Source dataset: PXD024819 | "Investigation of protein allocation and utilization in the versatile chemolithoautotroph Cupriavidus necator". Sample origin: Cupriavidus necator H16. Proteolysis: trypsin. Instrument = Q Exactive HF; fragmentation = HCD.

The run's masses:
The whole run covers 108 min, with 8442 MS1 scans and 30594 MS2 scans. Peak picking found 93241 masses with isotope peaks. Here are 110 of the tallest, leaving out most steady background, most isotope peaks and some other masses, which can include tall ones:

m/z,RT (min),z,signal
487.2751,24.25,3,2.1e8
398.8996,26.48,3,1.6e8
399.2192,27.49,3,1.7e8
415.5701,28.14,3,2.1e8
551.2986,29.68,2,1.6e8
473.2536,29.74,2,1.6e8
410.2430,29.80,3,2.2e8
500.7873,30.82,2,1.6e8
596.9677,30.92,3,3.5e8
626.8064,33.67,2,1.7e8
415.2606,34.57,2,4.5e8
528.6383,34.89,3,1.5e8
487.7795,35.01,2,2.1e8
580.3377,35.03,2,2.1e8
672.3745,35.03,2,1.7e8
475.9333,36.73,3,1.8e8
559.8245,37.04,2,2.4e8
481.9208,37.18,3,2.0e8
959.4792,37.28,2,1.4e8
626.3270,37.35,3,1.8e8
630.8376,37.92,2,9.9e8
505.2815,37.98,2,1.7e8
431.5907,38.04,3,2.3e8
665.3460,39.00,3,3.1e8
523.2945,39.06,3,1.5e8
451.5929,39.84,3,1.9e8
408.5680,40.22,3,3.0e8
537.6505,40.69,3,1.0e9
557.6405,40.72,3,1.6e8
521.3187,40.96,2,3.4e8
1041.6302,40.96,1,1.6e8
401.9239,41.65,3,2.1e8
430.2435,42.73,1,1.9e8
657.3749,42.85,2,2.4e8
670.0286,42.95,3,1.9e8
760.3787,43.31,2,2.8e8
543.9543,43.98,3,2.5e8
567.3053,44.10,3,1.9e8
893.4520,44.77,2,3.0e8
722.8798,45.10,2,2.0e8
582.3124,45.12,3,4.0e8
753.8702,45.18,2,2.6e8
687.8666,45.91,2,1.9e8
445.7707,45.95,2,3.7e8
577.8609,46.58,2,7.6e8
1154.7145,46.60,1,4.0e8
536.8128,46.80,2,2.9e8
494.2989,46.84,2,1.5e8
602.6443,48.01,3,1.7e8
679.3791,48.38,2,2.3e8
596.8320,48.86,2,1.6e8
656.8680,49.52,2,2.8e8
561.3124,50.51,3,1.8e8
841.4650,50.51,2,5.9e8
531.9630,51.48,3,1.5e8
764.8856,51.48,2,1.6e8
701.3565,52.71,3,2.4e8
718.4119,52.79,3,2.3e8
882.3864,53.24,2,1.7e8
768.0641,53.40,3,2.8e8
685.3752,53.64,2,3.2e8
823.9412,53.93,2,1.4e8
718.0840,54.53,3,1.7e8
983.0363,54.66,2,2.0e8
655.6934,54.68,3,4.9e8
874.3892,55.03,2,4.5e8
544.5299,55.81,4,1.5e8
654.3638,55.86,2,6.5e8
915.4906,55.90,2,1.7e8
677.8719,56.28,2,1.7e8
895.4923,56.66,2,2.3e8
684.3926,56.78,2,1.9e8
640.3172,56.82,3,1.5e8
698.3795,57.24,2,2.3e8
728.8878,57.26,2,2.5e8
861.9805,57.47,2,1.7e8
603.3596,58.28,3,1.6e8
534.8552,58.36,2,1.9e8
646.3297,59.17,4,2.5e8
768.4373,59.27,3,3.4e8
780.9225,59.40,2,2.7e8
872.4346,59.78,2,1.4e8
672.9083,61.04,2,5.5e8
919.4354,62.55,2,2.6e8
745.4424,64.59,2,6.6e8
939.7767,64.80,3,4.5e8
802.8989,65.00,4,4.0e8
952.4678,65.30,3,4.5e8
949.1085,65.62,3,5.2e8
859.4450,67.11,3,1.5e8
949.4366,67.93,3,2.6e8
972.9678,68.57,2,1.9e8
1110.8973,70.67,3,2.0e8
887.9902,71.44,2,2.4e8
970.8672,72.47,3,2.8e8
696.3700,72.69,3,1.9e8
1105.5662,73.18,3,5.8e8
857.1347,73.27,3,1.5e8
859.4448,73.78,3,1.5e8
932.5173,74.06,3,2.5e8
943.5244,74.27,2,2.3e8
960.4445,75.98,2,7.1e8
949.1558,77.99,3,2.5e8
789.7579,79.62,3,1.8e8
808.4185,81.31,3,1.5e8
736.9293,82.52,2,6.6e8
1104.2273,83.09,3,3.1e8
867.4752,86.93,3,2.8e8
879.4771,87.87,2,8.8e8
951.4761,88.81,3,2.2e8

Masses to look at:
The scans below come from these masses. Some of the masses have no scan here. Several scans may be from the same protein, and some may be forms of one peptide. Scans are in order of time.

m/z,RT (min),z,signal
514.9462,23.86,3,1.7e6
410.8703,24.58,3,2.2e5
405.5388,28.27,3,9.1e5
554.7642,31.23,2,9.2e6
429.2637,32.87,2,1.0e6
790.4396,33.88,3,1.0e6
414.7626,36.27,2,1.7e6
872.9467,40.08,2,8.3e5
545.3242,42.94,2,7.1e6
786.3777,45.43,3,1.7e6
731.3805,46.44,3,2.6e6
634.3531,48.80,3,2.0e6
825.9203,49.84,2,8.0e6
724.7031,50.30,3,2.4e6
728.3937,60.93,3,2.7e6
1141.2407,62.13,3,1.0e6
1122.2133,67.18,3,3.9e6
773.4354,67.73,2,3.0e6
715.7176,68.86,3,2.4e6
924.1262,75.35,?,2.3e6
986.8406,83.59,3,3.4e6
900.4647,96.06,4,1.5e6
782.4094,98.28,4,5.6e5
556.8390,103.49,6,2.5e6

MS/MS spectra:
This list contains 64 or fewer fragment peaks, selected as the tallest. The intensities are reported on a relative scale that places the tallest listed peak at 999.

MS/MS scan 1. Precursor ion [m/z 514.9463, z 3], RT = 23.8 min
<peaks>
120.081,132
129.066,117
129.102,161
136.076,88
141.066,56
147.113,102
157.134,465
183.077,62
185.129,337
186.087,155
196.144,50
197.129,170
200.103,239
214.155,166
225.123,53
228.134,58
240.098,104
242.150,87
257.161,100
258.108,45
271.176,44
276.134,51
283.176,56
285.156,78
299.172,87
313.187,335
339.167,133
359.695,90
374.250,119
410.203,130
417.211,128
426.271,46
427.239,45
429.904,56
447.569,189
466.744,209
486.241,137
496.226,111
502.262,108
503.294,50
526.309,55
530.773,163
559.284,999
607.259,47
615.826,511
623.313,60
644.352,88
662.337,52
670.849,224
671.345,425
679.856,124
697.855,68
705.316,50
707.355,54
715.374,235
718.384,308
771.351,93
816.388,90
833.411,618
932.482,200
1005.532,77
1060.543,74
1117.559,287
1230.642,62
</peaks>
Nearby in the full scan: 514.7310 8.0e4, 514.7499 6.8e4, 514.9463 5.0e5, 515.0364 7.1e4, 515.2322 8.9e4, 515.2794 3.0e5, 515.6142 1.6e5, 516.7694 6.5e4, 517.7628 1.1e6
Interpreted peaks:
| m/z | ion |
|---|---|
| 559.284 | y11^2 |
| 833.411 | y7 |
| 615.826 | y12^2 |
| 157.134 | a2 |
| 671.345 | y13-NH3^2 |
| 185.129 | b2 |
| 313.187 | b3 |
| 718.384 | y6 |
| 1117.559 | y11 |
| 200.103 | internal AQ |
| 715.374 | y14^2 |
| 670.849 | y13-H2O^2 |
| 466.744 | y8^2 |
| 932.482 | y8 |
| 214.155 | internal QL-CO |
| 530.773 | y10^2 |
| 129.102 | y1-H2O |
| 186.087 | internal GGA |
| 417.211 | y7^2 |
| 679.856 | y13^2 |
| 374.250 | y3 |
| 129.066 | internal GA |
| 502.262 | y9^2 |
| 147.113 | y1 |
| 359.695 | y6^2 |
| 816.388 | y7-NH3 |
| 299.172 | internal QLG |
| 242.150 | internal QL |
| 285.156 | internal GGAV |
| 1060.543 | y10 |
| 1230.642 | y12 |
| 228.134 | internal LGG |
| 503.294 | y4 |
| 426.271 | b4 |
Candidate: LAQLGGAVDTNEARK - 0.99
From: Pilus assembly protein PilY (pilY1, Q0KEK2)

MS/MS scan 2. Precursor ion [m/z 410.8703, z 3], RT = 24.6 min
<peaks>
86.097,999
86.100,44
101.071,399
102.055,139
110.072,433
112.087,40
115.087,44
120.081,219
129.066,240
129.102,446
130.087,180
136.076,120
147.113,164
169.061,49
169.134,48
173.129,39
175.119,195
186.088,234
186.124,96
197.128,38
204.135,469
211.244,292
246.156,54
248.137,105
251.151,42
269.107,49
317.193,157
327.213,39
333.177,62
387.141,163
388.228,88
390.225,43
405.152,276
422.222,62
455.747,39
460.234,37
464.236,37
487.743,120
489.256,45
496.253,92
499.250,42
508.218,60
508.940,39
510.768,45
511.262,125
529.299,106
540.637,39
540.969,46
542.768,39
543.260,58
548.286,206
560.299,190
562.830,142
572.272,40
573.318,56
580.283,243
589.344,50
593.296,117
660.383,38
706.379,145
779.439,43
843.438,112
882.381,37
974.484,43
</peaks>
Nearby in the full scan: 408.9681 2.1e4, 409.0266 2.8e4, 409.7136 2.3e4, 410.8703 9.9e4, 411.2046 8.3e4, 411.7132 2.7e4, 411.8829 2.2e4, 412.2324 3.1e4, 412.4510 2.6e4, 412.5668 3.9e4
Interpreted peaks:
| m/z | ion |
|---|---|
| 86.097 | immonium L/I |
| 204.135 | y2 |
| 129.102 | y1-H2O |
| 110.072 | immonium H |
| 101.071 | a2 |
| 580.283 | y10^2 |
| 129.066 | b2 |
| 186.088 | internal GQ |
| 548.286 | y10-CH4SO^2 |
| 130.087 | y1-NH3 |
| 147.113 | y1 |
| 706.379 | y6 |
| 102.055 | immonium E |
| 487.743 | y8^2 |
| 593.296 | y5 |
| 843.438 | y7 |
| 529.299 | y5-CH4SO |
| 186.124 | y2-H2O |
| 422.222 | y7^2 |
| 333.177 | y3 |
| 543.260 | y9-NH3^2 |
| 269.107 | internal MH |
| 779.439 | y7-CH4SO |
| 390.225 | y7-CH4SO^2 |
| 974.484 | y8 |
| 251.151 | internal HI |
| 455.747 | y8-CH4SO^2 |
| 542.768 | y9-H2O^2 |
Candidate: AGQMHIM[Oxidation]LEGK - 0.99
From: Cytochrome c oxidase subunit 2 (ctaC, Q0KES8)

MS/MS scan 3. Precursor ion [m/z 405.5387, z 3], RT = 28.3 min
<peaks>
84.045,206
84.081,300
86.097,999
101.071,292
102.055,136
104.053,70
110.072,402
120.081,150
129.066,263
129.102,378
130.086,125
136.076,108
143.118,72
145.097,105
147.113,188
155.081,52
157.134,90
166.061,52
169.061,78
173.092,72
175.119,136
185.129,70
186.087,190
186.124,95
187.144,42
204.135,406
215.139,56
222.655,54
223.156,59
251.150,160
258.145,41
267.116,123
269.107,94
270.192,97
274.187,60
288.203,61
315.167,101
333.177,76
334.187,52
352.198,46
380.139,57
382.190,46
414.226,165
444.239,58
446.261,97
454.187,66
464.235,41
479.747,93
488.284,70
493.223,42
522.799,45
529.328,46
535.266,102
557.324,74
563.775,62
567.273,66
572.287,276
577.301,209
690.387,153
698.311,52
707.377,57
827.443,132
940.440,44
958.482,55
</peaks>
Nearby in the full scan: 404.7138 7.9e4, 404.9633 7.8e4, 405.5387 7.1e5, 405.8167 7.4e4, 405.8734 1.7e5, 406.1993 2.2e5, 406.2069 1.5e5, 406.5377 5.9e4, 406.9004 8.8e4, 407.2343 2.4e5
Relative to scan 2, the neutral mass is about 15.99 Da lighter. Recurring here: that scan's b2, y1, y2 and y3. Moved by the same mass, divided by the ion's charge: that scan's y5 to 577.301, y6 to 690.387, y7 to 827.443, y7^2 to 414.226, y8 to 958.482.
Interpreted peaks:
| m/z | ion |
|---|---|
| 86.097 | immonium L/I |
| 204.135 | y2 |
| 110.072 | immonium H |
| 129.102 | y1-H2O |
| 84.081 | immonium K-NH3 |
| 101.071 | a2 |
| 572.287 | y10^2 |
| 129.066 | b2 |
| 577.301 | y5 |
| 84.045 | immonium E-H2O |
| 186.087 | internal GQ |
| 147.113 | y1 |
| 414.226 | y7^2 |
| 251.150 | internal HI |
| 690.387 | y6 |
| 102.055 | immonium E |
| 827.443 | y7 |
| 130.086 | y1-NH3 |
| 535.266 | y9-NH3^2 |
| 315.167 | y3-H2O |
| 446.261 | y4 |
| 186.124 | y2-H2O |
| 269.107 | internal MH |
| 479.747 | y8^2 |
| 333.177 | y3 |
| 104.053 | immonium M |
| 454.187 | internal GQMH |
| 563.775 | y10-NH3^2 |
| 223.156 | internal HI-CO |
| 958.482 | y8 |
| 382.190 | internal MHI |
Candidate: AGQMHIMLEGK - 0.99
From: Cytochrome c oxidase subunit 2 (ctaC, Q0KES8)

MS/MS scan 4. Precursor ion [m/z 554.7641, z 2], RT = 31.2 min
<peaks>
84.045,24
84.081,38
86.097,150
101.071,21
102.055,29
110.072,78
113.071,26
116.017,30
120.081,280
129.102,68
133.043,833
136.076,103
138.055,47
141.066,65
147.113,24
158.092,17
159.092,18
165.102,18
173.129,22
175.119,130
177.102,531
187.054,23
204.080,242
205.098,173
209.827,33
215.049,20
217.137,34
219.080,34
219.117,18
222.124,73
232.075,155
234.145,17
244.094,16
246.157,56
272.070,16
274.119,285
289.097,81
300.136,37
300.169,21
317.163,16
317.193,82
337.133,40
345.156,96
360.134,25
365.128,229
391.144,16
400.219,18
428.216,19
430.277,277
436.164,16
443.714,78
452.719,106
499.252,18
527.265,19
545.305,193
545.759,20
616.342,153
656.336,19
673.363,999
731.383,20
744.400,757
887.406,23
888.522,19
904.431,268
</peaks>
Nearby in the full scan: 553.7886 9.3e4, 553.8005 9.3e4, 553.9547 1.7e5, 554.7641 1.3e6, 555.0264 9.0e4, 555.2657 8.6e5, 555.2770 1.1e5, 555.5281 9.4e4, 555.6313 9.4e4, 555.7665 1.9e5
Interpreted peaks:
| m/z | ion |
|---|---|
| 673.363 | y7 |
| 133.043 | immonium C(cam) |
| 744.400 | y8 |
| 177.102 | a2 |
| 120.081 | immonium F |
| 430.277 | y4 |
| 904.431 | y9 |
| 204.080 | internal C[Carbamidomethyl]A-CO |
| 365.128 | b3 |
| 545.305 | y5 |
| 205.098 | b2 |
| 232.075 | internal C[Carbamidomethyl]A |
| 616.342 | y6 |
| 86.097 | immonium L/I |
| 175.119 | y1 |
| 452.719 | y9^2 |
| 317.193 | y3 |
| 289.097 | internal C[Carbamidomethyl]AG |
| 443.714 | y9-H2O^2 |
| 246.157 | y2 |
| 337.133 | a3 |
| 360.134 | internal C[Carbamidomethyl]AGA |
| 887.406 | y9-NH3 |
| 300.169 | y3-NH3 |
| 545.759 | parent-H2O^2 |
| 656.336 | y7-NH3 |
| 158.092 | y1-NH3 |
| 436.164 | b4 |
| 244.094 | internal GAD |
Candidate: GFC[Carbamidomethyl]AGADLAAR - 0.99
From: 2-(1,2-epoxy-1,2-dihydrophenyl)acetyl-CoA isomerase (H16_A3593, Q0K5S0)

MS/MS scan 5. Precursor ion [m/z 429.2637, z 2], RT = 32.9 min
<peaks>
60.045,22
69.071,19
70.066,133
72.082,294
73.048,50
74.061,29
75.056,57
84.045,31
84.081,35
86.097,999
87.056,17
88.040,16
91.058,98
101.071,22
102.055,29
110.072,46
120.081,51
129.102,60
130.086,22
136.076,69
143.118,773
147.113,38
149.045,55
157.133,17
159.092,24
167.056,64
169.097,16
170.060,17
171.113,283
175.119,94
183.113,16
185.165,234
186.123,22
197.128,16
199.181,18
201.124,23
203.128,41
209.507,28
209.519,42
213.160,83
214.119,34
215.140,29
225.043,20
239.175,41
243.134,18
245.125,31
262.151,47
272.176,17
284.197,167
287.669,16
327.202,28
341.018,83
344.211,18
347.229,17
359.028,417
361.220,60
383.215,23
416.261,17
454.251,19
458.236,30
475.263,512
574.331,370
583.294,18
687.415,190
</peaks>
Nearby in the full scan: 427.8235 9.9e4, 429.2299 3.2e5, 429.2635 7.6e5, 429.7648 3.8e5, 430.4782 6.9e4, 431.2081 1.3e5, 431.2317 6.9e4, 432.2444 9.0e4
Interpreted peaks:
| m/z | ion |
|---|---|
| 86.097 | immonium L/I |
| 143.118 | a2 |
| 475.263 | y4 |
| 574.331 | y5 |
| 72.082 | immonium V |
| 171.113 | b2 |
| 185.165 | internal LV-CO |
| 687.415 | y6 |
| 284.197 | b3 |
| 175.119 | y1 |
| 213.160 | internal LV |
| 361.220 | y3 |
| 262.151 | y2 |
| 214.119 | internal VN |
| 245.125 | y2-NH3 |
| 458.236 | y4-NH3 |
| 327.202 | internal LVN |
| 186.123 | internal VN-CO |
| 60.045 | immonium S |
| 344.211 | y6^2 |
| 87.056 | immonium N |
| 287.669 | y5^2 |
Candidate: GILVNVSR - 0.99
From: 2-hydroxyacid dehydrogenase (H16_A0679, Q0KDU4)

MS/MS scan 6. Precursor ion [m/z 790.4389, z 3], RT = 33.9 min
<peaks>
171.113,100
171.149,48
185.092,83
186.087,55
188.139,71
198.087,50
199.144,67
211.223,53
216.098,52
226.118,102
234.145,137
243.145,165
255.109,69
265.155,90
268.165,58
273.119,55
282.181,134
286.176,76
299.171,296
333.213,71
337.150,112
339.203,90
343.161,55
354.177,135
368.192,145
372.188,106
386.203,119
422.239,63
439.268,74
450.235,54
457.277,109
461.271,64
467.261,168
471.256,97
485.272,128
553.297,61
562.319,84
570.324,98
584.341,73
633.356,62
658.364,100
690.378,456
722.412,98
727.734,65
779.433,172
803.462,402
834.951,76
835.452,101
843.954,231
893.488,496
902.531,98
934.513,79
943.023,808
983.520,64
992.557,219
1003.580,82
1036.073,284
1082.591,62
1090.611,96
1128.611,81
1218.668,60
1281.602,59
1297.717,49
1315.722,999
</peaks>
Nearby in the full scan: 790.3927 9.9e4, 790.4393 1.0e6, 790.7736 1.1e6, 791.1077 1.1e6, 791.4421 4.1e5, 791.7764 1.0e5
Interpreted peaks:
| m/z | ion |
|---|---|
| 1315.722 | y14 |
| 943.023 | y19^2 |
| 893.488 | y18^2 |
| 690.378 | y7 |
| 803.462 | y8 |
| 299.171 | b3 |
| 1036.073 | y21^2 |
| 843.954 | y17^2 |
| 992.557 | y20^2 |
| 779.433 | y16^2 |
| 467.261 | b5-H2O |
| 243.145 | internal NK |
| 368.192 | b4-H2O |
| 234.145 | y2 |
| 354.177 | internal ENK-H2O |
| 485.272 | b5 |
| 386.203 | b4 |
| 457.277 | a5 |
| 372.188 | internal ENK |
| 226.118 | internal PGA |
| 835.452 | y17-H2O^2+i |
| 171.113 | b2 |
| 658.364 | y14^2 |
| 902.531 | y9 |
| 722.412 | y15^2 |
| 471.256 | internal VENK |
| 1090.611 | y11 |
| 562.319 | y5 |
| 1003.580 | y10 |
| 1128.611 | y23^2 |
| 934.513 | y19-NH3^2 |
| 834.951 | y17-H2O^2 |
| 286.176 | internal SVV |
| 584.341 | b6 |
| 333.213 | y3 |
| 255.109 | internal GQS-H2O |
| 199.144 | internal VV |
| 461.271 | y4 |
| 633.356 | y6 |
| 1218.668 | y13 |
| 268.165 | internal SVV-H2O |
| 273.119 | internal GQS |
| 343.161 | internal VEN |
| 186.087 | internal GQ |
| 216.098 | internal QS |
| 198.087 | internal QS-H2O |
| 1297.717 | y14-H2O |
| 171.149 | internal VV-CO |
Candidate: LGQSVVVENKPGASTVIGATQVSK - 0.99
From: Probable extra-cytoplasmic solute receptor (H16_B2308, Q0JYT4)

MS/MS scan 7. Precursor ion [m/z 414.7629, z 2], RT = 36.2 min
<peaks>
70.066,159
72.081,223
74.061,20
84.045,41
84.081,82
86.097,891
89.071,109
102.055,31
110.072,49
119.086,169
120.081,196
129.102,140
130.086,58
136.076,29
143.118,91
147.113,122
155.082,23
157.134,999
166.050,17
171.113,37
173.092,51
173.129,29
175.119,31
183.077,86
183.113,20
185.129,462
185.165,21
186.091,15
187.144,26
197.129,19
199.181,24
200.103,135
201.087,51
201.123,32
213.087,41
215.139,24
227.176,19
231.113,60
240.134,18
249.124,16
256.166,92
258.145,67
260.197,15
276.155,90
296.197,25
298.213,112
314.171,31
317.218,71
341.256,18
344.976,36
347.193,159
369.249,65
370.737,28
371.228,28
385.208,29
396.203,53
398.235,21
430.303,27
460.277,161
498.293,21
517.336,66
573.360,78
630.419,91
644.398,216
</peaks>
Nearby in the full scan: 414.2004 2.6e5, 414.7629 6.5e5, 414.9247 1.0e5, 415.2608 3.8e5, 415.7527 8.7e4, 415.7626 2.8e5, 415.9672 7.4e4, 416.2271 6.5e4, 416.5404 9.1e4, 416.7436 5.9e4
Interpreted peaks:
| m/z | ion |
|---|---|
| 157.134 | a2 |
| 86.097 | immonium L/I |
| 185.129 | b2 |
| 644.398 | y6 |
| 460.277 | y4 |
| 347.193 | y3 |
| 129.102 | y1-H2O |
| 147.113 | y1 |
| 298.213 | internal LAI |
| 256.166 | b3 |
| 276.155 | y2 |
| 183.077 | internal AE-H2O |
| 84.081 | immonium K-NH3 |
| 573.360 | y5 |
| 258.145 | y2-H2O |
| 369.249 | b4 |
| 130.086 | y1-NH3 |
| 201.087 | internal AE |
| 173.092 | internal AE-CO |
| 84.045 | immonium E-H2O |
| 102.055 | immonium E |
| 314.171 | internal LAE |
| 199.181 | internal IL-CO |
| 227.176 | internal IL |
| 341.256 | a4 |
Candidate: ALAILAEK - 0.99
From: 2-(1,2-epoxy-1,2-dihydrophenyl)acetyl-CoA isomerase (H16_A3593, Q0K5S0)

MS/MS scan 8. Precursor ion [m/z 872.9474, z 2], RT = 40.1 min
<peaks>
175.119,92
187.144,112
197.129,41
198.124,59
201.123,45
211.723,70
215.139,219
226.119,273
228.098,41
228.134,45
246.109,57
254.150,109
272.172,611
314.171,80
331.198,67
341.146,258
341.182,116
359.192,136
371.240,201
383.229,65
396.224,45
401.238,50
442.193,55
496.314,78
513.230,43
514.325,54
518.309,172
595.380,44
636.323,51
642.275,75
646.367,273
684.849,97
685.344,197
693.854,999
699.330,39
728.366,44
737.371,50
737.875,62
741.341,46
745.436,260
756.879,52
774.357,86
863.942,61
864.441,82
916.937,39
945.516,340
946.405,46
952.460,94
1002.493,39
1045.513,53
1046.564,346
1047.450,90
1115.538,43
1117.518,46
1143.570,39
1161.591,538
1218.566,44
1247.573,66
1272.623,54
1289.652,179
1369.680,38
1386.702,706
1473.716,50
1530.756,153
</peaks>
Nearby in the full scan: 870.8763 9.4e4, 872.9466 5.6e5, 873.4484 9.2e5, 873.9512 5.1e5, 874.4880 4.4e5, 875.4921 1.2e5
Interpreted peaks:
| m/z | ion |
|---|---|
| 693.854 | y12^2 |
| 1386.702 | y12 |
| 272.172 | y2 |
| 1161.591 | y10 |
| 1046.564 | y9 |
| 945.516 | y8 |
| 226.119 | internal PQ |
| 646.367 | y5 |
| 745.436 | y6 |
| 341.146 | internal PQD |
| 215.139 | b2 |
| 371.240 | y3 |
| 685.344 | y12-NH3^2 |
| 1289.652 | y11 |
| 518.309 | y4 |
| 1530.756 | y14 |
| 359.192 | b4 |
| 341.182 | b4-H2O |
| 187.144 | a2 |
| 254.150 | b3-H2O |
| 684.849 | y12-H2O^2 |
| 175.119 | y1 |
| 864.441 | parent-NH3^2 |
| 642.275 | internal PQDTAE |
| 331.198 | a4 |
| 737.875 | y13^2+i |
| 863.942 | parent-H2O^2 |
| 198.124 | internal PQ-CO |
| 246.109 | internal TGS |
| 442.193 | internal PQDT |
| 1272.623 | y11-NH3 |
| 756.879 | y14-H2O^2 |
| 636.323 | y11-H2O^2 |
| 1473.716 | b14 |
| 737.371 | y13^2 |
| 228.134 | internal VQ |
| 728.366 | y13-H2O^2 |
| 513.230 | internal PQDTA |
| 228.098 | internal TGS-H2O |
| 197.129 | b2-H2O |
| 699.330 | b7 |
| 1143.570 | y10-H2O |
| 1369.680 | y12-NH3 |
Candidate: LTGSPQDTAEVQFVPR - 0.99
From: Pilus assembly protein PilY (pilY1, Q0KEK2)

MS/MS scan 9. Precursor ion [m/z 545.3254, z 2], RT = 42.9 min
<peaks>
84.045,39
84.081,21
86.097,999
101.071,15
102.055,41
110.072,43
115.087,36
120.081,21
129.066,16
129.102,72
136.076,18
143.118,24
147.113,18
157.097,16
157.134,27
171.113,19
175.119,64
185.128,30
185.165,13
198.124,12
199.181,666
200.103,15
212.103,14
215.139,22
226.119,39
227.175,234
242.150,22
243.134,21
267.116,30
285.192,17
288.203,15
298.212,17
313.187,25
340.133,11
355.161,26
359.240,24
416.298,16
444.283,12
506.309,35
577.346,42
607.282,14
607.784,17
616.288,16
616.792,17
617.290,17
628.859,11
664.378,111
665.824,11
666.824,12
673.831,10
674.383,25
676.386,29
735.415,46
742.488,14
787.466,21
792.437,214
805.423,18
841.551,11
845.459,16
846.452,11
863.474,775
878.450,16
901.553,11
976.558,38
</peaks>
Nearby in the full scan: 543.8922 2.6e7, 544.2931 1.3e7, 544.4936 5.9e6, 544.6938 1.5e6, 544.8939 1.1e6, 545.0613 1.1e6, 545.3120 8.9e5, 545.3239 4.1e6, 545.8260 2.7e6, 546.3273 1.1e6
Interpreted peaks: none made
Candidate: not identified

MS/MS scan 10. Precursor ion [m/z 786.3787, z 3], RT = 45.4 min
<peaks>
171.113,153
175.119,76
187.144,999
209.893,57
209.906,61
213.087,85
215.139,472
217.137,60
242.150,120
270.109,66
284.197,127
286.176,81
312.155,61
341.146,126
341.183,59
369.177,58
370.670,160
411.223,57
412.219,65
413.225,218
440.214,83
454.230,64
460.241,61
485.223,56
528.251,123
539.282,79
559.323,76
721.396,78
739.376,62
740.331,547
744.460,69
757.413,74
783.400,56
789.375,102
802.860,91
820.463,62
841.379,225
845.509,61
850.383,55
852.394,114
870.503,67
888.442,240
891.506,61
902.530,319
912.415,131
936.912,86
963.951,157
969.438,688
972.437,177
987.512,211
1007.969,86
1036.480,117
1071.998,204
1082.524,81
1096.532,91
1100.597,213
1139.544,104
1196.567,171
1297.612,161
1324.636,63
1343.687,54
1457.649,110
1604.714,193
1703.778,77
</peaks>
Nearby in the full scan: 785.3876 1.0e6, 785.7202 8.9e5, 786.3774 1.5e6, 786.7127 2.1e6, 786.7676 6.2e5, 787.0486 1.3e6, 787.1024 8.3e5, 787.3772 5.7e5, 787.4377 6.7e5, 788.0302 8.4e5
Interpreted peaks:
| m/z | ion |
|---|---|
| 187.144 | a2 |
| 969.438 | y9 |
| 740.331 | y6 |
| 215.139 | b2 |
| 841.379 | y7 |
| 413.225 | y3 |
| 1071.998 | y21^2 |
| 1604.714 | y15 |
| 1196.567 | y12 |
| 1297.612 | y13 |
| 370.670 | y6^2 |
| 171.113 | internal GI |
| 912.415 | y8 |
| 341.146 | internal AGPD |
| 528.251 | y4 |
| 242.150 | internal LAG |
| 1036.480 | y20^2 |
| 852.394 | y16^2 |
| 1457.649 | y14 |
| 1139.544 | y11 |
| 802.860 | y15^2 |
| 1007.969 | y19^2 |
| 213.087 | internal PD |
| 1082.524 | y10 |
| 286.176 | b3 |
| 1703.778 | y16 |
| 175.119 | y1 |
| 270.109 | internal GPD |
| 312.155 | internal PDV |
| 369.177 | internal GPDV |
| 411.223 | internal PDVV |
| 485.223 | y9^2 |
Candidate: TLAGPDVVFC[Carbamidomethyl]TGGIGATPDDHTR - 0.99
From: Competence/damage-inducible protein A (H16_A2337, Q0K988)
Looks chimeric with: GKDETLLIQGGSSGIGTTAIQIAK [z=3] - y7 744.460, b7 757.413, y8 845.509, y9 902.530, b14 1343.687

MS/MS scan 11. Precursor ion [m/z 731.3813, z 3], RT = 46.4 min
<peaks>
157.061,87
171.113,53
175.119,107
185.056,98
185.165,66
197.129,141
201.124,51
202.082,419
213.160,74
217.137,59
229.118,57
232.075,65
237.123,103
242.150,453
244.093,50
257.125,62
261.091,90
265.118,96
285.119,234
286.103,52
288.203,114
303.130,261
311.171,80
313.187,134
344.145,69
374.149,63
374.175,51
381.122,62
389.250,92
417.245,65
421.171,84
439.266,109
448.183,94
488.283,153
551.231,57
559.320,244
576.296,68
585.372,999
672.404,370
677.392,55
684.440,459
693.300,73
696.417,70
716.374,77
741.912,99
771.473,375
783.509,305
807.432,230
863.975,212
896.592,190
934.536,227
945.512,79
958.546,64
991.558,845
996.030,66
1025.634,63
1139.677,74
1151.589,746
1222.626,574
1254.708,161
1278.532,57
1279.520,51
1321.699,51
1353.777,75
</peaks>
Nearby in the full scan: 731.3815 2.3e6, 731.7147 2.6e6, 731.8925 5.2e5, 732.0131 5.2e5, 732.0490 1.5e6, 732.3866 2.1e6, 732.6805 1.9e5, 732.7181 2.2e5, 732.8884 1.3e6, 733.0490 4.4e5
Interpreted peaks:
| m/z | ion |
|---|---|
| 585.372 | y5 |
| 684.440 | y6 |
| 202.082 | b2 |
| 783.509 | y7 |
| 303.130 | b3 |
| 285.119 | b3-H2O |
| 807.432 | y14^2 |
| 863.975 | y15^2 |
| 896.592 | y8 |
| 1254.708 | y11 |
| 197.129 | internal VP |
| 439.266 | internal PVNK |
| 237.123 | internal TY-CO |
| 741.912 | y13^2 |
| 185.056 | b2-NH3 |
| 265.118 | internal TY |
| 448.183 | b4-H2O |
| 389.250 | y3 |
| 261.091 | internal ME |
| 311.171 | internal PVN |
| 945.512 | y16^2 |
| 1353.777 | y12 |
| 213.160 | internal LV |
| 1139.677 | y10 |
| 344.145 | internal EVD |
| 185.165 | internal LV-CO |
| 996.030 | y17^2 |
| 1025.634 | y9 |
| 229.118 | internal EV |
| 1278.532 | b11-H2O |
| 677.392 | y12^2 |
| 286.103 | b3-NH3 |
| 201.124 | internal EV-CO |
| 1279.520 | b11-NH3 |
| 374.175 | internal LME |
| 244.093 | internal NE |
Candidate: SNTYLMEVDNELVVPVNKK - 0.99
From: Cytochrome c oxidase subunit 2 (ctaC, Q0KES8)

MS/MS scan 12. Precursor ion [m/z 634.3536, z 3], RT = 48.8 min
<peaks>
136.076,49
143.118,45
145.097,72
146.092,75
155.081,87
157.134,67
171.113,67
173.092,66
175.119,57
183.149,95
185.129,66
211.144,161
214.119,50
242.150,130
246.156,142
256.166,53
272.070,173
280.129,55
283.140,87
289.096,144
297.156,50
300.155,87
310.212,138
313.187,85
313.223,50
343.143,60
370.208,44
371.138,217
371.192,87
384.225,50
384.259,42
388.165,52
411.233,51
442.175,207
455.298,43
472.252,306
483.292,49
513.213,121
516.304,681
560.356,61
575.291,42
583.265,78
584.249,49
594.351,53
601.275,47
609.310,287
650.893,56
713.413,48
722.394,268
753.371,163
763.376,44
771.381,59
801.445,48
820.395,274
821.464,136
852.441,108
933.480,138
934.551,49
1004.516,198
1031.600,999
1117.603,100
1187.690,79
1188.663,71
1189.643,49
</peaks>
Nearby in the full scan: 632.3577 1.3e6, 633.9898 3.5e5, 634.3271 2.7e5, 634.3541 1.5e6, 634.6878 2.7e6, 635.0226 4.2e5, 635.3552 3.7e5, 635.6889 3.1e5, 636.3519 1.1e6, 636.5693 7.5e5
Interpreted peaks:
| m/z | ion |
|---|---|
| 1031.600 | y9 |
| 516.304 | y9^2 |
| 472.252 | y4 |
| 609.310 | y5 |
| 722.394 | y6 |
| 371.138 | b3-NH3 |
| 442.175 | b4-NH3 |
| 272.070 | b2-NH3 |
| 753.371 | b8-H2O |
| 211.144 | internal PL |
| 289.096 | b2 |
| 246.156 | y2 |
| 310.212 | internal VPL |
| 821.464 | y7 |
| 242.150 | internal VAA |
| 513.213 | b5-NH3 |
| 852.441 | b9-H2O |
| 183.149 | internal PL-CO |
| 313.187 | internal VAAA |
| 1187.690 | y11 |
| 583.265 | b6-H2O |
| 157.134 | internal AL-CO |
| 171.113 | internal VA |
| 185.129 | internal AL |
| 560.356 | internal PLVLH |
| 771.381 | b8 |
| 175.119 | y1 |
| 650.893 | y12^2 |
| 256.166 | internal AAL |
| 594.351 | y11^2 |
| 388.165 | b3 |
| 411.233 | y7^2 |
| 214.119 | internal AAA |
| 934.551 | y8 |
| 584.249 | b6-NH3 |
| 713.413 | y14-NH3^2 |
| 601.275 | b6 |
| 143.118 | internal VA-CO |
Candidate: QC[Carbamidomethyl]VAAALGVPLVLHPEAR - 0.99
From: Competence/damage-inducible protein A (H16_A2337, Q0K988)

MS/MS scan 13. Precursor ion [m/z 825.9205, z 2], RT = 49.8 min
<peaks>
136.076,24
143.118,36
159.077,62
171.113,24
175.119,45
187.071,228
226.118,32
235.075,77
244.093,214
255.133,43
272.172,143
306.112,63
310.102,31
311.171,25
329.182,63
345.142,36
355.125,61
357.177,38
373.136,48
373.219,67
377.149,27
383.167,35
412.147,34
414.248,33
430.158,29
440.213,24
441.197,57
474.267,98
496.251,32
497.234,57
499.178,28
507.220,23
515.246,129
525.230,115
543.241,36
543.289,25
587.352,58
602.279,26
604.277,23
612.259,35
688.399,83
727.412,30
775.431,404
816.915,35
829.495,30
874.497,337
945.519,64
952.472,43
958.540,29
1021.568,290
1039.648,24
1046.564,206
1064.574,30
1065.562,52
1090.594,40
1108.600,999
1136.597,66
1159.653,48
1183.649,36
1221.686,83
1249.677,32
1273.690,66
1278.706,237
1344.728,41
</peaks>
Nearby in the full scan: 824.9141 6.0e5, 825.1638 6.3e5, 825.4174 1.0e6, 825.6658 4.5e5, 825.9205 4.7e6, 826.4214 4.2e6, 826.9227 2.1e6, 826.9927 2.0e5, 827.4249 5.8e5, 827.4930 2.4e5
Interpreted peaks:
| m/z | ion |
|---|---|
| 1108.600 | y10 |
| 775.431 | y7 |
| 874.497 | y8 |
| 1021.568 | y9 |
| 1278.706 | y12 |
| 187.071 | b2 |
| 244.093 | b3 |
| 272.172 | y2 |
| 515.246 | a6 |
| 525.230 | b6-H2O |
| 474.267 | y4 |
| 1221.686 | y11 |
| 688.399 | y6 |
| 373.219 | y3 |
| 159.077 | a2 |
| 355.125 | b4-H2O |
| 587.352 | y5 |
| 373.136 | b4 |
| 175.119 | y1 |
| 1090.594 | y10-H2O |
| 357.177 | internal GEGI |
| 345.142 | a4 |
| 143.118 | internal GI-CO |
| 543.241 | b6 |
| 816.915 | parent-H2O^2 |
| 612.259 | b7-H2O |
| 412.147 | b5-H2O |
| 430.158 | b5 |
| 171.113 | internal GI |
Candidate: GEGEGISFVSTLTTPR - 0.99
From: Cytochrome c oxidase subunit 2 (ctaC, Q0KES8)

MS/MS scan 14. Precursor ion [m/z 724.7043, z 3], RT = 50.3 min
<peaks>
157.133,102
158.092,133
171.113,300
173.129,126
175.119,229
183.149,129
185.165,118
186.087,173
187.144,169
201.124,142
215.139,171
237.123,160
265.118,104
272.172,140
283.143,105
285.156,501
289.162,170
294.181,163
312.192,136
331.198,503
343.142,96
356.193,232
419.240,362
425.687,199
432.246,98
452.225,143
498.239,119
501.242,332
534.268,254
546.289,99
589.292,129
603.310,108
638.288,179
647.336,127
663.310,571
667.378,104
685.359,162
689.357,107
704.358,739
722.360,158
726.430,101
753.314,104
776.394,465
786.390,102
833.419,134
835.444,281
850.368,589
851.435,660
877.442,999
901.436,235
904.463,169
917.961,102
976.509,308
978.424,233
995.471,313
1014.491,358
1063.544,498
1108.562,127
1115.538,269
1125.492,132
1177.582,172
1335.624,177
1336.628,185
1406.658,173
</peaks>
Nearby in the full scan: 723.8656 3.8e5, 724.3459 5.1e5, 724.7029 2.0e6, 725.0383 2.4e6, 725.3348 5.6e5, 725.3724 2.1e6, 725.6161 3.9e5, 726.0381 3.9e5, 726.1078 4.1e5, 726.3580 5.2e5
Interpreted peaks:
| m/z | ion |
|---|---|
| 704.358 | y7 |
| 851.435 | y8 |
| 331.198 | y3 |
| 285.156 | b3 |
| 1014.491 | y9 |
| 171.113 | b2 |
| 1115.538 | y10 |
| 356.193 | b4 |
| 1336.628 | y12+i |
| 1335.624 | y12 |
| 1406.658 | y13 |
| 294.181 | internal PLT-H2O |
| 312.192 | internal PLT |
| 833.419 | y8-H2O |
| 647.336 | y6 |
| 667.378 | b7 |
| 546.289 | y5 |
| 432.246 | y4 |
Candidate: AVNAPLTVAGYTYFGTNTPSK - 0.99
From: Pilus assembly protein PilY (pilY1, Q0KEK2)
Looks chimeric with: AGADTFVAGSAVFGAPDADGGYR [z=3] - y1 175.119, y4 452.225, y6 638.288, y7 753.314, y8 850.368, y10 978.424, y11 1125.492

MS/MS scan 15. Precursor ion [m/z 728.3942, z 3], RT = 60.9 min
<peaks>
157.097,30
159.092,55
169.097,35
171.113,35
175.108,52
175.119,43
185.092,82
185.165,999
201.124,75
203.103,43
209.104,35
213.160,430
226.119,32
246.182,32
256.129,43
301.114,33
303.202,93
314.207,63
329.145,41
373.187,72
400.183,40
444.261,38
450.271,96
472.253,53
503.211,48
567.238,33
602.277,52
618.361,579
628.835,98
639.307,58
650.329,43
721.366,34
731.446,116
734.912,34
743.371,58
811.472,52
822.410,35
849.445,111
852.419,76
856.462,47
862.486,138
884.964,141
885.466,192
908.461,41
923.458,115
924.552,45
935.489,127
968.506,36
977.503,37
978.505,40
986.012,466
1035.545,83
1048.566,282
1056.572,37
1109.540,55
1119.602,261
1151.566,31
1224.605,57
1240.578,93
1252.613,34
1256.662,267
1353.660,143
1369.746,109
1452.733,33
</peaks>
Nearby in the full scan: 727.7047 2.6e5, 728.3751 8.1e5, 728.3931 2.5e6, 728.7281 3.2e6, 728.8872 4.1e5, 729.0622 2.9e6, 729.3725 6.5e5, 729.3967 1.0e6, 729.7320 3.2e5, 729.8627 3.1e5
Interpreted peaks:
| m/z | ion |
|---|---|
| 185.165 | a2 |
| 618.361 | y6 |
| 986.012 | y18^2 |
| 213.160 | b2 |
| 1048.566 | y9 |
| 1256.662 | y11 |
| 1119.602 | y10 |
| 885.466 | y16^2+i |
| 884.964 | y16^2 |
| 862.486 | y8 |
| 935.489 | y17^2 |
| 731.446 | y7 |
| 849.445 | y15^2 |
| 1369.746 | y12 |
| 628.835 | y11^2 |
| 450.271 | y4 |
| 303.202 | y3 |
| 1035.545 | y19^2 |
| 185.092 | internal TT-H2O |
| 201.124 | internal VT |
| 373.187 | internal PAFG |
| 314.207 | b3 |
| 159.092 | immonium W |
| 472.253 | internal PAFGV |
| 175.108 | internal TT-CO |
| 203.103 | internal TT |
| 329.145 | internal NDV |
| 400.183 | internal ANDV |
| 977.503 | y18-NH3^2 |
| 169.097 | internal PA |
| 209.104 | internal HA |
| 734.912 | y13^2 |
| 1452.733 | b13 |
| 301.114 | internal AND |
| 246.182 | y2 |
| 157.097 | internal GV |
Candidate: IVTTANDVIHAWMIPAFGVK - 0.99
From: Cytochrome c oxidase subunit 2 (ctaC, Q0KES8)

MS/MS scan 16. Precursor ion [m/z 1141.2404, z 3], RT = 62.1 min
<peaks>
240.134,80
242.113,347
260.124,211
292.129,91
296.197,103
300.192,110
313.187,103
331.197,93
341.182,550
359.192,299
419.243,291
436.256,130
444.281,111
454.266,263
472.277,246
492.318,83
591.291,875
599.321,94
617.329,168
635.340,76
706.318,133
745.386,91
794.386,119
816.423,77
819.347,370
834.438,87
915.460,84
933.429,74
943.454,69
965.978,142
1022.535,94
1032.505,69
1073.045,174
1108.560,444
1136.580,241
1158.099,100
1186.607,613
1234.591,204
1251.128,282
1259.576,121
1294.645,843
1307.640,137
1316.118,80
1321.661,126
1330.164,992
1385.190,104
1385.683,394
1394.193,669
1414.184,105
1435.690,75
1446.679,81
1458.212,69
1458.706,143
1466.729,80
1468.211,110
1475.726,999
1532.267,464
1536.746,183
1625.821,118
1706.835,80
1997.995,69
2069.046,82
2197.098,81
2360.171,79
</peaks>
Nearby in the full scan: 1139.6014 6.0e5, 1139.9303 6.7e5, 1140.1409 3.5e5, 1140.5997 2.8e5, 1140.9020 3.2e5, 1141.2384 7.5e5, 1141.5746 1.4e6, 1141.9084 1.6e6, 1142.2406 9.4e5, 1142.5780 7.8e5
Interpreted peaks:
| m/z | ion |
|---|---|
| 1475.726 | y27^2 |
| 1330.164 | y25^2 |
| 591.291 | y5 |
| 1294.645 | y24^2 |
| 1394.193 | y26^2 |
| 1186.607 | y22^2 |
| 341.182 | b4-H2O |
| 1532.267 | y28^2 |
| 1108.560 | y20^2 |
| 1385.683 | y26-NH3^2 |
| 819.347 | y7-H2O |
| 242.113 | b3-H2O |
| 359.192 | b4 |
| 419.243 | y3 |
| 1251.128 | y23^2 |
| 454.266 | b5-H2O |
| 472.277 | b5 |
| 260.124 | b3 |
| 1234.591 | y11 |
| 1073.045 | y19^2 |
| 617.329 | b6-H2O |
| 965.978 | y17^2 |
| 706.318 | y6 |
| 1321.661 | y25-NH3^2 |
| 444.281 | a5 |
| 300.192 | internal SVL |
| 1385.190 | y26-H2O^2 |
| 1158.099 | y21^2 |
| 331.197 | a4 |
| 745.386 | b7-H2O |
| 292.129 | internal YQ |
| 834.438 | b8 |
| 915.460 | y16^2 |
| 1446.679 | y13 |
| 1466.729 | y27-H2O^2 |
| 816.423 | b8-H2O |
| 635.340 | b6 |
| 1032.505 | b10-H2O |
Candidate: TASVLYQASEGVATLTLNRPDVLNAMN[Deamidated]GDLMR - 0.99
From: 2-(1,2-epoxy-1,2-dihydrophenyl)acetyl-CoA isomerase (H16_A3593, Q0K5S0)

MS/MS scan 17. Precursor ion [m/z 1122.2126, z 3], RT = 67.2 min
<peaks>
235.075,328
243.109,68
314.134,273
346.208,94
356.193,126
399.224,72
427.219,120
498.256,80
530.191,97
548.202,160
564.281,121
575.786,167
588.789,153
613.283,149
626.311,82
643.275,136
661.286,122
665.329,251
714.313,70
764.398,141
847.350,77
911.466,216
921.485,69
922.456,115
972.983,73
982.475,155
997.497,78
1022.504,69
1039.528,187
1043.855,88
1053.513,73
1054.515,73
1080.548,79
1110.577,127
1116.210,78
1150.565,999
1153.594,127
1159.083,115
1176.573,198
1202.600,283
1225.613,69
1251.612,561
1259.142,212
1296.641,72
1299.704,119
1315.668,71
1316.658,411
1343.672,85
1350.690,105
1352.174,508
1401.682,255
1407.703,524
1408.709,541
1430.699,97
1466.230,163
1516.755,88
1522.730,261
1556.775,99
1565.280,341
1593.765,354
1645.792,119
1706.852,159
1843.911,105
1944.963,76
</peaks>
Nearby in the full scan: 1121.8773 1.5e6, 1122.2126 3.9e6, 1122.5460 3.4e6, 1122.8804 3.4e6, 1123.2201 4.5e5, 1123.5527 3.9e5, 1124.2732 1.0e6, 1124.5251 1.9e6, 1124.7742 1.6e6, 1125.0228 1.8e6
Interpreted peaks:
| m/z | ion |
|---|---|
| 665.329 | y6 |
| 911.466 | y8 |
| 1039.528 | y9 |
| 764.398 | y7 |
| 356.193 | b3 |
| 564.281 | y5 |
| 1645.792 | y14 |
| 1430.699 | y12 |
| 346.208 | y3 |
| 1116.210 | parent-H2O^3 |
| 1315.668 | y11 |
| 1022.504 | y9-NH3 |
| 243.109 | b2 |
Candidate: QNIITYTIGVTDGSQQSQDYLQFVTSMAQK - 0.90
From: Pilus assembly protein PilY (pilY1, Q0KEK2)

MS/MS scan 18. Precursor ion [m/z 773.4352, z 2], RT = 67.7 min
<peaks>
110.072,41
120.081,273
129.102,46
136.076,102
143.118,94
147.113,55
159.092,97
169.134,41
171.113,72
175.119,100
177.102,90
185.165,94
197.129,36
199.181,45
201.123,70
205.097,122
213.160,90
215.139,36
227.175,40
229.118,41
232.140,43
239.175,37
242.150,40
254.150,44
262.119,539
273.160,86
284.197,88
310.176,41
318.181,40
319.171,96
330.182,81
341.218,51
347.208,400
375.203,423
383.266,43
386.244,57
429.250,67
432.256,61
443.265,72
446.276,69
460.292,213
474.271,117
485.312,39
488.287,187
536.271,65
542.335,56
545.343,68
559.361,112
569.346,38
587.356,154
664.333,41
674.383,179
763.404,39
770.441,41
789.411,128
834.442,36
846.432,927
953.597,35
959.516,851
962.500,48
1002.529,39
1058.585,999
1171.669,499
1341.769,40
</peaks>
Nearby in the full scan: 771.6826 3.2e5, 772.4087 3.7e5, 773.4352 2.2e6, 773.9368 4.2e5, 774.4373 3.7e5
Interpreted peaks:
| m/z | ion |
|---|---|
| 1058.585 | y10 |
| 846.432 | y8 |
| 959.516 | y9 |
| 262.119 | b3 |
| 1171.669 | y11 |
| 375.203 | b4 |
| 347.208 | a4 |
| 120.081 | immonium F |
| 460.292 | a5 |
| 488.287 | b5 |
| 674.383 | y6 |
| 587.356 | b6 |
| 789.411 | y7 |
| 205.097 | b2 |
| 559.361 | a6 |
| 175.119 | y1 |
| 319.171 | y3 |
| 143.118 | internal GL-CO |
| 185.165 | internal IV-CO |
| 213.160 | internal IV |
| 177.102 | a2 |
| 284.197 | internal GLI |
| 171.113 | internal GL |
| 201.123 | internal LS |
| 545.343 | y5 |
| 432.256 | y4 |
| 199.181 | internal LI-CO |
| 232.140 | y2 |
| 383.266 | internal GLIV |
| 318.181 | internal FGL |
| 227.175 | internal LI |
| 1341.769 | y13 |
| 569.346 | b6-H2O |
Candidate: GFGLIVIGDEILSGR - 0.99
From: Competence/damage-inducible protein A (H16_A2337, Q0K988)

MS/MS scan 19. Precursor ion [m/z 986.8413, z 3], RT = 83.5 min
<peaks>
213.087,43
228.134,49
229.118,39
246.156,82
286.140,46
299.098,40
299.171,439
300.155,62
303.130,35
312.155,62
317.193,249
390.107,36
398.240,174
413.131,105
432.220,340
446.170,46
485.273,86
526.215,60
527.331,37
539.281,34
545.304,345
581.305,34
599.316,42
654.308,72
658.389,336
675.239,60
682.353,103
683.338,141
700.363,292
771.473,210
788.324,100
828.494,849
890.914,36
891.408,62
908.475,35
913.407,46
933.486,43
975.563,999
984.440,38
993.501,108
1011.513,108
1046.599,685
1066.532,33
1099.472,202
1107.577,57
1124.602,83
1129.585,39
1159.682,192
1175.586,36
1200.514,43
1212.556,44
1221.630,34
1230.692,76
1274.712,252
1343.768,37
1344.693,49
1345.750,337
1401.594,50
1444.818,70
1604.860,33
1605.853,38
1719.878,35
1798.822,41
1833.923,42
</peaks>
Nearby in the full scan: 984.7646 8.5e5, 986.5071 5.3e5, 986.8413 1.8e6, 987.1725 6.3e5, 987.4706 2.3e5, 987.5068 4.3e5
Interpreted peaks:
| m/z | ion |
|---|---|
| 975.563 | y9 |
| 828.494 | y8 |
| 1046.599 | y10 |
| 299.171 | b3 |
| 545.304 | y5 |
| 432.220 | y4 |
| 1345.750 | y13 |
| 658.389 | y6 |
| 700.363 | b7 |
| 1274.712 | y12 |
| 317.193 | y3 |
| 771.473 | y7 |
| 1159.682 | y11 |
| 398.240 | b4 |
| 683.338 | b7-NH3 |
| 1011.513 | b10 |
| 993.501 | b10-H2O |
| 682.353 | b7-H2O |
| 485.273 | b5 |
| 1124.602 | b11 |
| 246.156 | y2 |
| 654.308 | internal PDVLND |
| 1444.818 | y14 |
| 312.155 | internal PDV |
| 300.155 | internal ADL |
| 1107.577 | b11-NH3 |
| 228.134 | internal QV |
| 446.170 | internal DC[Carbamidomethyl]VA |
| 286.140 | internal VAD |
| 213.087 | internal PD |
| 1833.923 | y17 |
| 599.316 | b6 |
| 1798.822 | b17 |
| 1129.585 | y21^2 |
| 229.118 | internal DL |
| 1605.853 | y15+i |
| 390.107 | internal NDC[Carbamidomethyl] |
| 1719.878 | y16 |
| 303.130 | internal SNT |
| 539.281 | internal PDVLN |
| 581.305 | b6-H2O |
| 1604.860 | y15 |
Candidate: GIQVSNTPDVLNDC[Carbamidomethyl]VADLAFGLLLDAAR at M+1 - 0.99
From: 2-hydroxyacid dehydrogenase (H16_A0679, Q0KDU4)

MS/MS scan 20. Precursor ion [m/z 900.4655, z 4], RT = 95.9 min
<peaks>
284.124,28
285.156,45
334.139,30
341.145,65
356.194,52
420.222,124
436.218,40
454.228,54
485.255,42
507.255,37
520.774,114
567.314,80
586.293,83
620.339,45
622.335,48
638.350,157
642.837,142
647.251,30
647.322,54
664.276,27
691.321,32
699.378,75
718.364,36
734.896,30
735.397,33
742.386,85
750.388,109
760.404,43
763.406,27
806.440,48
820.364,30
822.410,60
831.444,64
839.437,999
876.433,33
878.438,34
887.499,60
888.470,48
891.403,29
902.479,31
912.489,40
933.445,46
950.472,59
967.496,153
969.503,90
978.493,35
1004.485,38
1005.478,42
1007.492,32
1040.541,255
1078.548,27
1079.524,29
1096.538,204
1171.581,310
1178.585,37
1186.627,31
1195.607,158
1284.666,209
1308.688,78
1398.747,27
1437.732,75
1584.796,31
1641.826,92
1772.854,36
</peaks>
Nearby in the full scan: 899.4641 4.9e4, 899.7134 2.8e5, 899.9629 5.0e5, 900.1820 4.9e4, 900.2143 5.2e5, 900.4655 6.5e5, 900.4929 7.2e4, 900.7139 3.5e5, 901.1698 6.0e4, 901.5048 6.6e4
Interpreted peaks:
| m/z | ion |
|---|---|
| 839.437 | y8 |
| 1171.581 | b12 |
| 1040.541 | b11 |
| 1284.666 | b13 |
| 1096.538 | y10 |
| 1195.607 | y11 |
| 638.350 | b7 |
| 967.496 | y9 |
| 420.222 | y8^2 |
| 1641.826 | y15 |
| 969.503 | b10 |
| 742.386 | y7 |
| 567.314 | b6 |
| 1308.688 | y12 |
| 1437.732 | y13 |
| 341.145 | b4 |
| 822.410 | y8-NH3 |
| 950.472 | y9-NH3 |
| 647.322 | internal PAYAML |
| 454.228 | b5 |
| 356.194 | internal AGVQ |
| 806.440 | b9 |
| 622.335 | internal PPREAA |
| 620.339 | b7-H2O |
| 285.156 | internal GVQ |
| 436.218 | b5-H2O |
| 1178.585 | y11-NH3 |
| 1772.854 | y16 |
| 735.397 | b8 |
| 1584.796 | y14 |
| 334.139 | internal GFE |
| 284.124 | internal PAD |
Candidate: GPADLLAPAYAMLLAGVQAMGFEIVEQPPREAAQA at M+3 - 0.99
From: Competence/damage-inducible protein A (H16_A2337, Q0K988)

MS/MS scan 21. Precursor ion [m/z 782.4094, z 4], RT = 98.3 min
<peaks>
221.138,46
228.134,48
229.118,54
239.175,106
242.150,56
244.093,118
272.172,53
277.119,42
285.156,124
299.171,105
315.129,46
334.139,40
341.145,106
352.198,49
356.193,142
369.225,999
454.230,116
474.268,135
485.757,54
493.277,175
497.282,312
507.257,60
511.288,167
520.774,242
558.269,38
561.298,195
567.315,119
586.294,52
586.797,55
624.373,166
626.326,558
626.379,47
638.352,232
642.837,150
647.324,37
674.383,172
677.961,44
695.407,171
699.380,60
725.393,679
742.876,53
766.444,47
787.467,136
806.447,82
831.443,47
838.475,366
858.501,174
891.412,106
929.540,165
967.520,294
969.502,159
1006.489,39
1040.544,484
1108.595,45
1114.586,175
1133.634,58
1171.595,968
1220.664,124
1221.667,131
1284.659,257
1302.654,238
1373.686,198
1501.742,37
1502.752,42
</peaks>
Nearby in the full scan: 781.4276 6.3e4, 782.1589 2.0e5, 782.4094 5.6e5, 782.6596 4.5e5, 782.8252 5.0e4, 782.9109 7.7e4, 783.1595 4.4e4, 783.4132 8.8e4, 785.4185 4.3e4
Interpreted peaks:
| m/z | ion |
|---|---|
| 369.225 | y3 |
| 1171.595 | b12 |
| 725.393 | y6 |
| 626.326 | y5 |
| 1040.544 | b11 |
| 838.475 | y7 |
| 497.282 | y4 |
| 967.520 | y8 |
| 1284.659 | b13 |
| 1302.654 | y11 |
| 638.352 | b7 |
| 1373.686 | y12 |
| 1114.586 | y9 |
| 969.502 | b10 |
| 356.193 | internal AGVQ |
| 285.156 | internal GVQ |
| 567.315 | b6 |
| 454.230 | b5 |
| 341.145 | b4 |
| 299.171 | internal VQA |
| 806.447 | b9 |
| 242.150 | internal LAG |
| 229.118 | internal DL |
| 272.172 | y2 |
| 352.198 | y3-NH3 |
| 228.134 | internal VQ |
| 277.119 | internal FE |
| 1502.752 | y13+i |
| 334.139 | internal GFE |
| 1501.742 | y13 |
| 647.324 | internal PAYAML |
Candidate: GPADLLAPAYAMLLAGVQAMGFEIVEQPPR at M+1 - 0.98
From: Competence/damage-inducible protein A (H16_A2337, Q0K988)

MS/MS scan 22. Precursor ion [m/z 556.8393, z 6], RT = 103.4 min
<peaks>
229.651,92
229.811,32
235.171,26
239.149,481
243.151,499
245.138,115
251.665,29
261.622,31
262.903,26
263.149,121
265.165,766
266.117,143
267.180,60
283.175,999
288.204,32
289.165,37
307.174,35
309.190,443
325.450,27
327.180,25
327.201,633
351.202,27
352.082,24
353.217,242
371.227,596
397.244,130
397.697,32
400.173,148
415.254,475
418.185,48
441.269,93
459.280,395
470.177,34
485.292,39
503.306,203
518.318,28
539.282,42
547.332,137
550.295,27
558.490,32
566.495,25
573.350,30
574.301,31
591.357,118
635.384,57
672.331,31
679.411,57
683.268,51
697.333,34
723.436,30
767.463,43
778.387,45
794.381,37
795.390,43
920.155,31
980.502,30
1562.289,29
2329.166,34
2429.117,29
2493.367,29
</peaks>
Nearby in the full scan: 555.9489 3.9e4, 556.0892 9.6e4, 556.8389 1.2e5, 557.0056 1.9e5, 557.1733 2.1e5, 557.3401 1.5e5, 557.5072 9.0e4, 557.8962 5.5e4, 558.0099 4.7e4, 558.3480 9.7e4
Interpreted peaks: none made
Candidate: no reliable match

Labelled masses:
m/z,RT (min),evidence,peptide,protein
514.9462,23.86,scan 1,LAQLGGAVDTNEARK,pilY1
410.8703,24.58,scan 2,AGQMHIM[Oxidation]LEGK,ctaC
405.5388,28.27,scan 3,AGQMHIMLEGK,ctaC
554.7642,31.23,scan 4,GFC[Carbamidomethyl]AGADLAAR,"2-(1,2-epoxy-1,2-dihydrophenyl)acetyl-CoA isomerase (Q0K5S0)"
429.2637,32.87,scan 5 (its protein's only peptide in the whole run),GILVNVSR,2-hydroxyacid dehydrogenase (Q0KDU4) (rests on one peptide)
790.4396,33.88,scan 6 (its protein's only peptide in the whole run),LGQSVVVENKPGASTVIGATQVSK,Probable extra-cytoplasmic solute receptor (Q0JYT4) (rests on one peptide)
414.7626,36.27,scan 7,ALAILAEK,"2-(1,2-epoxy-1,2-dihydrophenyl)acetyl-CoA isomerase (Q0K5S0)"
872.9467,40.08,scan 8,LTGSPQDTAEVQFVPR,pilY1
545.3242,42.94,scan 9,unknown,-
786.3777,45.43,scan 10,TLAGPDVVFC[Carbamidomethyl]TGGIGATPDDHTR,Competence/damage-inducible protein A (Q0K988)
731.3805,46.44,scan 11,SNTYLMEVDNELVVPVNKK,ctaC
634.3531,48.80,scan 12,QC[Carbamidomethyl]VAAALGVPLVLHPEAR,Competence/damage-inducible protein A (Q0K988)
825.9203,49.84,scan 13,GEGEGISFVSTLTTPR,ctaC
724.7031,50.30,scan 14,AVNAPLTVAGYTYFGTNTPSK,pilY1
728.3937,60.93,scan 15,IVTTANDVIHAWMIPAFGVK,ctaC
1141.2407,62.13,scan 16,TASVLYQASEGVATLTLNRPDVLNAMN[Deamidated]GDLMR,"2-(1,2-epoxy-1,2-dihydrophenyl)acetyl-CoA isomerase (Q0K5S0)"
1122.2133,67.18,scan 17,QNIITYTIGVTDGSQQSQDYLQFVTSMAQK,pilY1
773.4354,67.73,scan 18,GFGLIVIGDEILSGR,Competence/damage-inducible protein A (Q0K988)
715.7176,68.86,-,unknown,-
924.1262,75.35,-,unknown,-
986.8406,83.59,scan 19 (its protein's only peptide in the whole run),GIQVSNTPDVLNDC[Carbamidomethyl]VADLAFGLLLDAAR at M+1,2-hydroxyacid dehydrogenase (Q0KDU4) (rests on one peptide)
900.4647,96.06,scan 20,GPADLLAPAYAMLLAGVQAMGFEIVEQPPREAAQA at M+3,Competence/damage-inducible protein A (Q0K988)
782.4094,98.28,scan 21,GPADLLAPAYAMLLAGVQAMGFEIVEQPPR at M+1,Competence/damage-inducible protein A (Q0K988)
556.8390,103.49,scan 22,unknown,-

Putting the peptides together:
- Scans 1, 8, 14 and 17: 4 peptides of Pilus assembly protein PilY (pilY1, Q0KEK2). These scans cover residues 276-305, 647-662, 855-869 and 964-984 of its 1090 residues.
- Scans 2, 3, 11, 13 and 15: 4 peptides of Cytochrome c oxidase subunit 2 (ctaC, Q0KES8). These scans cover residues 149-164, 174-192, 195-214 and 329-339 of its 420 residues.
- Scans 4, 7 and 16: 3 peptides of 2-(1,2-epoxy-1,2-dihydrophenyl)acetyl-CoA isomerase (H16_A3593, Q0K5S0). These scans cover residues 2-33, 59-69 and 159-166 of its 259 residues.
- Scans 5 and 19: 2 peptides of 2-hydroxyacid dehydrogenase (H16_A0679, Q0KDU4). These scans cover residues 90-117 and 225-232 of its 313 residues.
- Scans 10, 12, 18, 20 and 21: 5 peptides of Competence/damage-inducible protein A (H16_A2337, Q0K988). These scans cover residues 2-16, 56-96 and 240-274 of its 274 residues.